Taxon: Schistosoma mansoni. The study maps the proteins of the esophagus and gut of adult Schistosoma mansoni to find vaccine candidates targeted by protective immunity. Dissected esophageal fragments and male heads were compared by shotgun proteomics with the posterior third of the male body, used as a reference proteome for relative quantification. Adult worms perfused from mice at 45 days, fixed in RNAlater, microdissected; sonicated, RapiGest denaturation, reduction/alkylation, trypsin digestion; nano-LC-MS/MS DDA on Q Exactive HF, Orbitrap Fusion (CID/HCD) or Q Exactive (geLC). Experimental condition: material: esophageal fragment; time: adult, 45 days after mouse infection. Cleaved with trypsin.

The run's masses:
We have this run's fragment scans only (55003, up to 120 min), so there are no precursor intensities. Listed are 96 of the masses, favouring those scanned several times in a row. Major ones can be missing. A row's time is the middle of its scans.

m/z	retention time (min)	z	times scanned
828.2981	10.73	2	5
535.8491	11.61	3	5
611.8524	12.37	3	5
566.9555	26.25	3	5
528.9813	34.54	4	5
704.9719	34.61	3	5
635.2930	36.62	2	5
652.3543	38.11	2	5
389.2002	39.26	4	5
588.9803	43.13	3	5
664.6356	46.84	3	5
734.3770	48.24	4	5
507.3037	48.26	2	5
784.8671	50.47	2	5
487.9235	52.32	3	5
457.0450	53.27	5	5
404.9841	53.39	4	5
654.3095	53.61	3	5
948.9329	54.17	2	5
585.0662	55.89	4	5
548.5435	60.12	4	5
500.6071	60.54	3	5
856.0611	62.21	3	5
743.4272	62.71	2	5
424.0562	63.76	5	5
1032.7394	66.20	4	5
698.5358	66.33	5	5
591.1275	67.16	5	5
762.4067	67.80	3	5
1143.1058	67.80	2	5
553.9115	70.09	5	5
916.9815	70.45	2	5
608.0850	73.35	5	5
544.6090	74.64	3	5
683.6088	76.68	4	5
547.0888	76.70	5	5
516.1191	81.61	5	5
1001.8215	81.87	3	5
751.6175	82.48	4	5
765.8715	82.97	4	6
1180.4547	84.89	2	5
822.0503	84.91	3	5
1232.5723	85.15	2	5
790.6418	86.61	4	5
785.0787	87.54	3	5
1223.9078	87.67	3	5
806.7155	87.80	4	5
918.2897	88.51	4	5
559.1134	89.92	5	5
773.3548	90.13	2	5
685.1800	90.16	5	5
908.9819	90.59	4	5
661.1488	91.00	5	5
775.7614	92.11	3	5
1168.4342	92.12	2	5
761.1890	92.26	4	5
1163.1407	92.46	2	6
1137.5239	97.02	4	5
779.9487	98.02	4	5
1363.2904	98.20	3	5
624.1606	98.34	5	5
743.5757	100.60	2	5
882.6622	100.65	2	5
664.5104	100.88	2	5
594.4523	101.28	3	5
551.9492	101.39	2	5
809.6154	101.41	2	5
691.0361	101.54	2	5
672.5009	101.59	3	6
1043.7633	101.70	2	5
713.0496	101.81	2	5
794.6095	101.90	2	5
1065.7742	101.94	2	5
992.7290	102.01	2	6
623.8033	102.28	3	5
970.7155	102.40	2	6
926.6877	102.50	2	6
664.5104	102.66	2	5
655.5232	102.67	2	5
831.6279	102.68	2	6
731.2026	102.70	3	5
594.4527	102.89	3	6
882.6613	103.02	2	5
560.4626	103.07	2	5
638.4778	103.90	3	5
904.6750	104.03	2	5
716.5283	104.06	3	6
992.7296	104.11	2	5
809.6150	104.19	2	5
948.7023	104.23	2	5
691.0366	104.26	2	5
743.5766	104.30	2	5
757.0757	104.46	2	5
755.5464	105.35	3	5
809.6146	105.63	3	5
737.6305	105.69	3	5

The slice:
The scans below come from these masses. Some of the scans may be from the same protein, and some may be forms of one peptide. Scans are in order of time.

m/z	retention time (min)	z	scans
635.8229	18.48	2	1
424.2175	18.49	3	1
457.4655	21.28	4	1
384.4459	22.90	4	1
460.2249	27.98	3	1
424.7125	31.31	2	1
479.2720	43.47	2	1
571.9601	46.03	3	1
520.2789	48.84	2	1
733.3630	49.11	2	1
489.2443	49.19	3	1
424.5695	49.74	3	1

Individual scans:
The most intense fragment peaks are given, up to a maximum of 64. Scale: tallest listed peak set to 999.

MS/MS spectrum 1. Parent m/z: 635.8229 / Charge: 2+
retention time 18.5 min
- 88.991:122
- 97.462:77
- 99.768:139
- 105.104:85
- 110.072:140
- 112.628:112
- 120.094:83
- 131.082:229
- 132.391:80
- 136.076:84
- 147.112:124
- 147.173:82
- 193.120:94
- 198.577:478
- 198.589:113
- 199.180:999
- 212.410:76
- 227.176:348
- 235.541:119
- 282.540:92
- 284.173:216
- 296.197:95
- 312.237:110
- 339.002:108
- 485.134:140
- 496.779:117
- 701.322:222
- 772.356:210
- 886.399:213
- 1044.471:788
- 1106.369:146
Sequence: LLSANASNSEHK, probability 99%
Source protein: N-acetylglucosamine-6-phosphate deacetylase (G4LVB5)
Peak assignments: 199.180 = a2, 1044.471 = y10, 227.176 = b2, 701.322 = y6, 284.173 = y2, 886.399 = y8, 772.356 = y7, 110.072 = imm. H, 147.112 = y1, 296.197 = b3-H2O

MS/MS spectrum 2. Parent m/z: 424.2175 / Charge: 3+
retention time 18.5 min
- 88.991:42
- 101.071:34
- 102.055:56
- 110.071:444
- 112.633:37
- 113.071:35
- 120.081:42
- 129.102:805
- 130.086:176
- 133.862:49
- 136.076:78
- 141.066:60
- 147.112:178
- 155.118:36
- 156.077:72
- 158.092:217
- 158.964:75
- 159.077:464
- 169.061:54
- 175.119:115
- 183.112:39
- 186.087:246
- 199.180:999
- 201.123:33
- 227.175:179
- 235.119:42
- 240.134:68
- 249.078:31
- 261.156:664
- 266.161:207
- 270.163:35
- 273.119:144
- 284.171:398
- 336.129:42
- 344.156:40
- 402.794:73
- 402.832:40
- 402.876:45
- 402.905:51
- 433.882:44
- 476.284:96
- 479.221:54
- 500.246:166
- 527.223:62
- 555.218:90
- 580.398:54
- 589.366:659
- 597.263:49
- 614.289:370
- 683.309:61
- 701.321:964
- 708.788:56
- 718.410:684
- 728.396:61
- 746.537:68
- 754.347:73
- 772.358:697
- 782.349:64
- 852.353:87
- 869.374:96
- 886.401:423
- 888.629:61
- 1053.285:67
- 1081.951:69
The same neutral mass as scan 1, at another charge and at about the same time. The peaks in common include scan 1's b2, y1, y2, y6, y7 and y8.
Sequence: LLSANASNSEHK, probability 99%
Source protein: N-acetylglucosamine-6-phosphate deacetylase (G4LVB5)
Peak assignments: 199.180 = a2, 701.321 = y6, 129.102 = y1-H2O, 772.358 = y7, 159.077 = int SA, 110.071 = imm. H, 886.401 = y8, 284.171 = y2, 614.289 = y5, 186.087 = int AN, 158.092 = int AN-CO, 266.161 = y2-H2O, 227.175 = b2, 147.112 = y1, 130.086 = y1-NH3, 500.246 = y4, 273.119 = int SAN, 869.374 = y8-NH3, 754.347 = y7-H2O, 683.309 = y6-H2O, 141.066 = int SA-H2O, 102.055 = imm. E, 479.221 = y9^2+, 597.263 = y5-NH3, 344.156 = int SANA, 183.112 = int LS-H2O, 201.123 = int LS

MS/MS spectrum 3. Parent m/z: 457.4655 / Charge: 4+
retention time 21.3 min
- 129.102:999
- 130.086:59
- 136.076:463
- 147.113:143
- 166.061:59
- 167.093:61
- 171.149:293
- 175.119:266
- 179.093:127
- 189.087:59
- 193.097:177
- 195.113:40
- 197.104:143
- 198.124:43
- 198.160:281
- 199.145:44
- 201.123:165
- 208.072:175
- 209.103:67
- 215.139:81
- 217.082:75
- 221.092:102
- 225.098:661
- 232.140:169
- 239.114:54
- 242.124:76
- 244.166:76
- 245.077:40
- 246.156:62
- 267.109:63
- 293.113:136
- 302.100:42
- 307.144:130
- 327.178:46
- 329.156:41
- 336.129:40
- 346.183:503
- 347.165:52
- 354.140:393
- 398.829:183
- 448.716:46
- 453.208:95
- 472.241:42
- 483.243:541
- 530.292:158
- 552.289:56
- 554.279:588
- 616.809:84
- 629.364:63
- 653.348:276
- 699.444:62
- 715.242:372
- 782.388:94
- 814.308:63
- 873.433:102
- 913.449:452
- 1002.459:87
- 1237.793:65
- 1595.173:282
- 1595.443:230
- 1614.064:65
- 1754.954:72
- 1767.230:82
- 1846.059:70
Sequence: SHEVKDEGYEVAHNGR, probability 99%
Source protein: protein-serine/threonine phosphatase (G4V8L2)
Peak assignments: 225.098 = b2, 554.279 = y5, 483.243 = y4, 346.183 = y3, 136.076 = imm. Y, 354.140 = b3, 653.348 = y6, 175.119 = y1, 193.097 = int GY-CO, 232.140 = y2, 197.104 = a2, 293.113 = int YE, 221.092 = int GY, 453.208 = b4, 782.388 = y7, 242.124 = y4^2+, 217.082 = int DE-CO, 209.103 = int AH, 267.109 = int HE, 239.114 = int HE-CO, 327.178 = y6^2+, 472.241 = int EVKD, 302.100 = int DEG, 329.156 = y3-NH3, 245.077 = int DE, 336.129 = b3-H2O

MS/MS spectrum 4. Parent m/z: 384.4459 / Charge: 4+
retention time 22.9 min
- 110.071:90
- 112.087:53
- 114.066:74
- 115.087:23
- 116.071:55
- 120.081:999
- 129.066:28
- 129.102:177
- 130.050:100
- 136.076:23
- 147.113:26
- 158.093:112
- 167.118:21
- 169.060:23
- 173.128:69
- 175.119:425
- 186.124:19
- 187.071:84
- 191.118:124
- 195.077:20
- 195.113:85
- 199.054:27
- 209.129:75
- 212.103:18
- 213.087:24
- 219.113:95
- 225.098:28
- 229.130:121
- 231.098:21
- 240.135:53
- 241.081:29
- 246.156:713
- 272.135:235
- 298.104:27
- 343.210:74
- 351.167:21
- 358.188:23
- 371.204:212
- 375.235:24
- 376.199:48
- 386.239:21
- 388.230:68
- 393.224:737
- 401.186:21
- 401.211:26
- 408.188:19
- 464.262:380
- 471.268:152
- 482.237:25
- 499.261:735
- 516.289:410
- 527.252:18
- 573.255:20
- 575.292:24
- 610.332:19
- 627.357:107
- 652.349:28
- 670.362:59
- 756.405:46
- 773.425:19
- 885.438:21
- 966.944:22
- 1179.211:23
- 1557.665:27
Sequence: RDVQKEEGEAFAR, probability 99%
Source protein: Putative rab-2,4,14 (G4VRU0)
Peak assignments: 120.081 = imm. F, 393.224 = y3, 499.261 = b4, 246.156 = y2, 175.119 = y1, 464.262 = y4, 272.135 = b2, 371.204 = b3, 471.268 = a4, 191.118 = int AF-CO, 229.130 = y2-NH3, 158.093 = y1-NH3, 627.357 = b5, 219.113 = int AF, 187.071 = int EG, 343.210 = a3, 112.087 = imm. R-NH3, 376.199 = y3-NH3, 756.405 = b6, 482.237 = b4-NH3, 575.292 = y5-H2O, 169.060 = int EG-H2O, 885.438 = b7, 610.332 = b5-NH3, 527.252 = b9-H2O^2+

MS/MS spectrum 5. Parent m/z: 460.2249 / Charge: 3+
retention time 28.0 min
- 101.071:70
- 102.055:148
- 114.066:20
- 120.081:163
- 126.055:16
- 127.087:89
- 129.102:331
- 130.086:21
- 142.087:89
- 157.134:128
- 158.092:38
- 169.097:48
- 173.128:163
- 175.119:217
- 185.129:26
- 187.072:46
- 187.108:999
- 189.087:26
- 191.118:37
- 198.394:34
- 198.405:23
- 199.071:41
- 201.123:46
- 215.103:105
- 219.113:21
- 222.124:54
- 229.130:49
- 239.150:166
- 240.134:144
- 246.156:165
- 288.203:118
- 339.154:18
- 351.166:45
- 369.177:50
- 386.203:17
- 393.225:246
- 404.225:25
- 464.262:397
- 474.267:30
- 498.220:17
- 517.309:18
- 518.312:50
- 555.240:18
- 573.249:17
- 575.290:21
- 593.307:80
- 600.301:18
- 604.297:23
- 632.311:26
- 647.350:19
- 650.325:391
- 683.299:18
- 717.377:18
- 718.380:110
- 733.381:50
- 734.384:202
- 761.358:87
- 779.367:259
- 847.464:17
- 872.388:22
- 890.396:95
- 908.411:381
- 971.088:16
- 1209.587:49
Relative to scan 4, the neutral mass is about 156.10 Da lighter. Recurring here: that scan's y1, y2, y3 and y4. Moved by the same mass: that scan's b3 to 215.103 (b2 here), b6 to 600.301 (b5 here).
Sequence: DVQKEEGEAFAR, probability 99%
Source protein: Putative rab-2,4,14 (G4VRU0)
Peak assignments: 187.108 = a2, 464.262 = y4, 650.325 = y6, 908.411 = y8, 779.367 = y7, 393.225 = y3, 175.119 = y1, 246.156 = y2, 120.081 = imm. F, 102.055 = imm. E, 215.103 = b2, 890.396 = y8-H2O, 761.358 = y7-H2O, 593.307 = y5, 101.071 = imm. Q, 229.130 = y2-NH3, 187.072 = int EG, 158.092 = y1-NH3, 191.118 = int AF-CO, 219.113 = int AF, 575.290 = y5-H2O, 600.301 = b5, 386.203 = int QKE

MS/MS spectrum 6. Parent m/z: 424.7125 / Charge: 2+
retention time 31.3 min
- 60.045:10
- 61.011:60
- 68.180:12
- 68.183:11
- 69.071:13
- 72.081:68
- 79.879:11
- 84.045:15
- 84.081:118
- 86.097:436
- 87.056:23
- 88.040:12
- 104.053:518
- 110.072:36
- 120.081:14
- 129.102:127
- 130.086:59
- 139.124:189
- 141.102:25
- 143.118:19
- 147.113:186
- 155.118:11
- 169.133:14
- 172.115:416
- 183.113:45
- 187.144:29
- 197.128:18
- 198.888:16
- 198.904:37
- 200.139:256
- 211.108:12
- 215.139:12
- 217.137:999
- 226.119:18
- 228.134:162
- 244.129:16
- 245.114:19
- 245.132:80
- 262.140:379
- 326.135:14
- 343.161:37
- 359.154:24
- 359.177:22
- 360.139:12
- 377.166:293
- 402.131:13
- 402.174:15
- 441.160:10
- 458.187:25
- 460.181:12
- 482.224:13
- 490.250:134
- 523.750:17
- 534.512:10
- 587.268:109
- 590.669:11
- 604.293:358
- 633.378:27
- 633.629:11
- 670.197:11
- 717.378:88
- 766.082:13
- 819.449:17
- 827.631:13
Sequence: MINIDDK, probability 99%
Source protein: Putative rab-2,4,14 (G4VRU0)
Peak assignments: 217.137 = a2, 104.053 = imm. M, 86.097 = imm. L/I, 262.140 = y2, 604.293 = y5, 377.166 = y3, 200.139 = int IN-CO, 147.113 = y1, 228.134 = int IN, 490.250 = y4, 129.102 = y1-H2O, 84.081 = imm. K-NH3, 587.268 = y5-NH3, 717.378 = y6, 245.132 = b2, 130.086 = y1-NH3, 343.161 = int NID, 458.187 = int NIDD, 359.154 = y3-H2O, 87.056 = imm. N, 359.177 = b3, 245.114 = y2-NH3, 244.129 = y2-H2O, 88.040 = imm. D, 360.139 = y3-NH3

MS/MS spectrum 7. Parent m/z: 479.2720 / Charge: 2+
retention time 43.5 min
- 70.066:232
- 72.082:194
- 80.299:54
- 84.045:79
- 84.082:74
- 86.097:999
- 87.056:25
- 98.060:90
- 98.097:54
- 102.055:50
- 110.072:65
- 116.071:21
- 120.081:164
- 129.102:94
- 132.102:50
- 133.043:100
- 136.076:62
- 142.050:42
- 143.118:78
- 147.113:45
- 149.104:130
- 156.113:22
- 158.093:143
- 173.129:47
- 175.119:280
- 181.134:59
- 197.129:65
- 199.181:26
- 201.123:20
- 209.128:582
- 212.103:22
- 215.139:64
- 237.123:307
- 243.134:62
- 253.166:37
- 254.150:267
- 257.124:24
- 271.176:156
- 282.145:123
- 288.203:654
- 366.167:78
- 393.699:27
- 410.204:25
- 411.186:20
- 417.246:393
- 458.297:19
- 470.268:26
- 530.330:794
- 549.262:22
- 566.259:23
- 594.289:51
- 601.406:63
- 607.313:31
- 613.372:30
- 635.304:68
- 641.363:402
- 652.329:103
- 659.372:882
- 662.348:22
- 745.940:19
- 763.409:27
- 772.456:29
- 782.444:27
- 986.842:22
Sequence: GQLEILER, probability 25%; else GQLIELER, probability 10%
Peak assignments for the first candidate: 86.097 = imm. L/I, 659.372 = y5, 530.330 = y4, 641.363 = y5-H2O, 417.246 = y3, 175.119 = y1, 271.176 = a3, 158.093 = a2, 282.145 = b3-NH3, 84.045 = imm. E-H2O, 215.139 = int LE-CO, 243.134 = int LE, 102.055 = imm. E, 772.456 = y6, 470.268 = precursor-H2O^2+, 410.204 = b4-H2O, 411.186 = b4-NH3

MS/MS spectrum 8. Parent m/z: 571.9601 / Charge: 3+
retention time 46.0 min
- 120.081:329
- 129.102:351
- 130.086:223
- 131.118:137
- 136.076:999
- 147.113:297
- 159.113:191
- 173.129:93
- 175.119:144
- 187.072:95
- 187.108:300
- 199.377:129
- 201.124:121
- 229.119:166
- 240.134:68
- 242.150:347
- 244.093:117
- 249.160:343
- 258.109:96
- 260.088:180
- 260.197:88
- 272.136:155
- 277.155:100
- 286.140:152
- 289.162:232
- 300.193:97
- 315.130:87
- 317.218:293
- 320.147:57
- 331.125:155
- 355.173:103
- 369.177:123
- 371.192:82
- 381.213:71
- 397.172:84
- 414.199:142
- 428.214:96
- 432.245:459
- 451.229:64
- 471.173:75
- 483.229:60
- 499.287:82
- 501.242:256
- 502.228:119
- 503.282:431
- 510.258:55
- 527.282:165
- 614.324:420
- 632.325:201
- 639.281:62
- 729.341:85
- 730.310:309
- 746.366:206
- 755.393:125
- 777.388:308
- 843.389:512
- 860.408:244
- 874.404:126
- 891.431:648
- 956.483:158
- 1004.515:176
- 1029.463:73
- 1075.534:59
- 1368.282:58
Sequence: IQEGVLDVNNEAN(deam)GIK, probability 99%
Source protein: Putative rab-2,4,14 (G4VRU0)
Peak assignments: 843.389 = y8-NH3, 432.245 = y4, 503.282 = y5, 129.102 = y1-H2O, 242.150 = b2, 147.113 = y1, 317.218 = y3, 860.408 = y8, 130.086 = y1-NH3, 746.366 = y7, 632.325 = y6, 159.113 = y3^2+, 527.282 = b5, 286.140 = int EGV, 414.199 = int QEGV, 755.393 = b7, 244.093 = int AN(deam)G, 300.193 = y3-NH3, 428.214 = b4, 260.197 = y2, 315.130 = int QEG, 729.341 = y7-NH3, 499.287 = a5, 371.192 = b3, 510.258 = b5-NH3

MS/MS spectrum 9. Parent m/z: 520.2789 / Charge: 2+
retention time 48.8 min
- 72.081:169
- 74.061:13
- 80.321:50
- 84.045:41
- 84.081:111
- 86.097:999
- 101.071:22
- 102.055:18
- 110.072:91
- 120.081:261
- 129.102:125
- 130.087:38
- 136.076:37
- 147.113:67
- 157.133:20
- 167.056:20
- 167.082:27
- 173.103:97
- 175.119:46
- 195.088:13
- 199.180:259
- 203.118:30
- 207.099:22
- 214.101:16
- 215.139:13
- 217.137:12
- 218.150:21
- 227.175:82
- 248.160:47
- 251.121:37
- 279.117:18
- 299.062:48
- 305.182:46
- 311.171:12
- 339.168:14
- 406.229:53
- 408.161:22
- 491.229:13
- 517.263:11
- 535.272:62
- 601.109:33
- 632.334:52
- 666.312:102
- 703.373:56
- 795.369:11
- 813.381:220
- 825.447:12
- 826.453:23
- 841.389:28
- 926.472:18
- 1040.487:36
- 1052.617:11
Sequence: LLFMETSAK, probability 50%; else LIFMETSAK, probability 50%
Source protein: Putative rab-2,4,14 (G4VRU0)
Peak assignments for the first candidate: 86.097 = imm. L/I, 120.081 = imm. F, 199.180 = a2, 813.381 = y7, 129.102 = y1-H2O, 84.081 = imm. K-NH3, 666.312 = y6, 227.175 = b2, 147.113 = y1, 535.272 = y5, 406.229 = y4, 305.182 = y3, 84.045 = imm. E-H2O, 130.087 = y1-NH3, 251.121 = int FM-CO, 408.161 = int FME, 218.150 = y2, 279.117 = int FM, 102.055 = imm. E, 926.472 = y8, 74.061 = imm. T, 517.263 = y5-H2O, 795.369 = y7-H2O

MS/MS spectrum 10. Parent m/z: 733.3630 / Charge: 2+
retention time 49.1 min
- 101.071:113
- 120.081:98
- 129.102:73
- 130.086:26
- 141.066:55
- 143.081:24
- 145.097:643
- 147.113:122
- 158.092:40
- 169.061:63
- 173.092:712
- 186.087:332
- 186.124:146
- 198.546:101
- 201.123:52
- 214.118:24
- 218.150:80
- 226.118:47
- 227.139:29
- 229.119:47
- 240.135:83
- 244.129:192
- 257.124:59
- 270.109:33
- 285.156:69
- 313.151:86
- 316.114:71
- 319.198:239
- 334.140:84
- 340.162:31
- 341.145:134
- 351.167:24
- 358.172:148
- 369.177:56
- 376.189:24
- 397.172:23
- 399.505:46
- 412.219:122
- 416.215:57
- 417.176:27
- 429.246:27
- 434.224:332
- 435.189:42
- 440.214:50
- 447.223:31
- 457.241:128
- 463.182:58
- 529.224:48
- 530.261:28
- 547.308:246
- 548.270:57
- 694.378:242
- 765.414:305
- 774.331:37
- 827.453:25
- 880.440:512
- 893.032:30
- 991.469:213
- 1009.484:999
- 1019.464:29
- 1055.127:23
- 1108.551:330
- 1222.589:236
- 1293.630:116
Sequence: TAANVEDAFIDTAK, probability 99%
Source protein: Putative rab-2,4,14 (G4VRU0)
Peak assignments: 1009.484 = y9, 173.092 = b2, 145.097 = a2, 880.440 = y8, 186.087 = int AN, 434.224 = y4, 1108.551 = y10, 765.414 = y7, 547.308 = y5, 694.378 = y6, 319.198 = y3, 1222.589 = y11, 991.469 = y9-H2O, 244.129 = b3, 358.172 = b4, 186.124 = int NV-CO, 341.145 = b4-NH3, 457.241 = b5, 147.113 = y1, 1293.630 = y12, 120.081 = imm. F, 334.140 = int DAF, 218.150 = y2, 129.102 = y1-H2O, 316.114 = int EDA, 285.156 = int ANV, 257.124 = int AAN, 463.182 = int EDAF, 416.215 = y4-H2O, 201.123 = y2-NH3, 440.214 = b5-NH3, 229.119 = int VE, 226.118 = b3-H2O, 158.092 = int AN-CO, 340.162 = b4-H2O, 447.223 = int DAFI, 429.246 = a5, 130.086 = y1-NH3, 214.118 = int NV, 143.081 = int AA, 376.189 = int FID

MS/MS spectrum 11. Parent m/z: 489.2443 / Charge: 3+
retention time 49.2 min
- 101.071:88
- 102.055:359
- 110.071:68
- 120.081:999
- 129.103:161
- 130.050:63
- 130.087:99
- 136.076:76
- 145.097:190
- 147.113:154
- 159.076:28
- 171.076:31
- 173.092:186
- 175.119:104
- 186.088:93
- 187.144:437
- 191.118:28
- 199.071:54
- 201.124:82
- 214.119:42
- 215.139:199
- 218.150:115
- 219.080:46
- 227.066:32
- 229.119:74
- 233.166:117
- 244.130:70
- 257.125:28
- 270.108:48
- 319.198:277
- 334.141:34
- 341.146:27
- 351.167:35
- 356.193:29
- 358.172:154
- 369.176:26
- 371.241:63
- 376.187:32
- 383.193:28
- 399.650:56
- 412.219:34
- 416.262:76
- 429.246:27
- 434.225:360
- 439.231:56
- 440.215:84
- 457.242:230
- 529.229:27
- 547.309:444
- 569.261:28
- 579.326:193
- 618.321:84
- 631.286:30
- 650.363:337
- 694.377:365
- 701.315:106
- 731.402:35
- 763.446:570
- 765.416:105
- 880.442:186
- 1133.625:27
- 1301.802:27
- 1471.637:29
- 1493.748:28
The same neutral mass as scan 10, in a different charge state and at about the same time. Shared peaks include scan 10's y1, y2, y3, y4, y5, y6, y7 and y8.
Sequence: TAANVEDAFIDTAK, probability 99%
Source protein: Putative rab-2,4,14 (G4VRU0)
Peak assignments: 120.081 = imm. F, 547.309 = y5, 694.377 = y6, 434.225 = y4, 102.055 = imm. E, 319.198 = y3, 457.242 = b5, 145.097 = a2, 880.442 = y8, 173.092 = b2, 129.103 = y1-H2O, 147.113 = y1, 358.172 = b4, 218.150 = y2, 701.315 = b7, 765.416 = y7, 130.087 = y1-NH3, 186.088 = int AN, 440.215 = b5-NH3, 201.124 = y2-NH3, 229.119 = int VE, 244.130 = b3, 439.231 = b5-H2O, 214.119 = int NV, 334.141 = int DAF, 376.187 = int FID, 356.193 = int AANV, 257.125 = int AAN, 569.261 = b6-NH3, 341.146 = b4-NH3, 429.246 = a5
Further peaks fit a co-eluting peptide: TLLAYVAAR (2+, m/z 489.29): 175.119 = y1, 215.139 = b2, 416.262 = y4, 579.326 = y5, 650.363 = y6, 763.446 = y7

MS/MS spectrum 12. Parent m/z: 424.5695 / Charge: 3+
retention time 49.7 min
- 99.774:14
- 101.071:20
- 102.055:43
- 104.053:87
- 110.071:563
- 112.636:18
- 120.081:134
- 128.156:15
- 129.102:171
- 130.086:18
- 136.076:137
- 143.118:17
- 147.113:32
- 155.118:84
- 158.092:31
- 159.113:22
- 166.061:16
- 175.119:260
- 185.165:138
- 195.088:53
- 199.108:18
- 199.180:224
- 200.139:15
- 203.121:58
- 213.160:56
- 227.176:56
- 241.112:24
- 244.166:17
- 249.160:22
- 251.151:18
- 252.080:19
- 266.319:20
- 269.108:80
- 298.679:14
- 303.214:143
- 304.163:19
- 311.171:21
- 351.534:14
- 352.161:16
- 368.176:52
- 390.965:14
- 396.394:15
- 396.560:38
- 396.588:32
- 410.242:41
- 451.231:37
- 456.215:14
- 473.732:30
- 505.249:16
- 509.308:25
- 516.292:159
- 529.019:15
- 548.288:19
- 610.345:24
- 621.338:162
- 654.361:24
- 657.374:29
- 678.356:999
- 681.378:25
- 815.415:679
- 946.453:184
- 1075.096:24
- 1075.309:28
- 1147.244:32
Sequence: ILVMHGGLFER, probability 99%
Source protein: protein-serine/threonine phosphatase (G4V8L2)
Peak assignments: 678.356 = y6, 815.415 = y7, 110.071 = imm. H, 175.119 = y1, 199.180 = a2, 946.453 = y8, 621.338 = y5, 185.165 = int LV-CO, 120.081 = imm. F, 104.053 = imm. M, 269.108 = int MH, 213.160 = int LV, 227.176 = b2, 195.088 = int HG, 368.176 = int VMH, 102.055 = imm. E, 451.231 = y3, 158.092 = y1-NH3, 473.732 = y8^2+, 241.112 = int MH-CO, 311.171 = y5^2+, 304.163 = y2

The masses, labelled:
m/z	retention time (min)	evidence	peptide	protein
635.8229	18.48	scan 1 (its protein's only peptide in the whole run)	LLSANASNSEHK	N-acetylglucosamine-6-phosphate deacetylase (G4LVB5) (rests on one peptide)
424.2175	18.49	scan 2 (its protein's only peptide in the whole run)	LLSANASNSEHK	N-acetylglucosamine-6-phosphate deacetylase (G4LVB5) (rests on one peptide)
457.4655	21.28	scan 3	SHEVKDEGYEVAHNGR	protein-serine/threonine phosphatase (G4V8L2)
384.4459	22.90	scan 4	RDVQKEEGEAFAR	Putative rab-2,4,14 (G4VRU0)
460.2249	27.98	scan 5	DVQKEEGEAFAR	Putative rab-2,4,14 (G4VRU0)
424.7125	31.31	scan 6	MINIDDK	Putative rab-2,4,14 (G4VRU0)
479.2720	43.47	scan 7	GQLEILER (only a guess)	-
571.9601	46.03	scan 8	IQEGVLDVNNEAN(deam)GIK	Putative rab-2,4,14 (G4VRU0)
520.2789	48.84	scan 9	LLFMETSAK (I or L uncertain)	Putative rab-2,4,14 (G4VRU0)
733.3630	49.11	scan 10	TAANVEDAFIDTAK	Putative rab-2,4,14 (G4VRU0)
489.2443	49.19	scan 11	TAANVEDAFIDTAK	Putative rab-2,4,14 (G4VRU0)
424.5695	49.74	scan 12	ILVMHGGLFER	protein-serine/threonine phosphatase (G4V8L2)

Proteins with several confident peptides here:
- Scans 3 and 12: 2 peptides of protein-serine/threonine phosphatase (G4V8L2). These scans cover residues 333-343 and 411-426 of its 487 residues.
- Scans 4, 5, 6, 8, 9, 10 and 11: 6 peptides of Putative rab-2,4,14 (G4VRU0). These scans cover residues 47-53, 127-139, 143-165 and 171-186 of its 213 residues.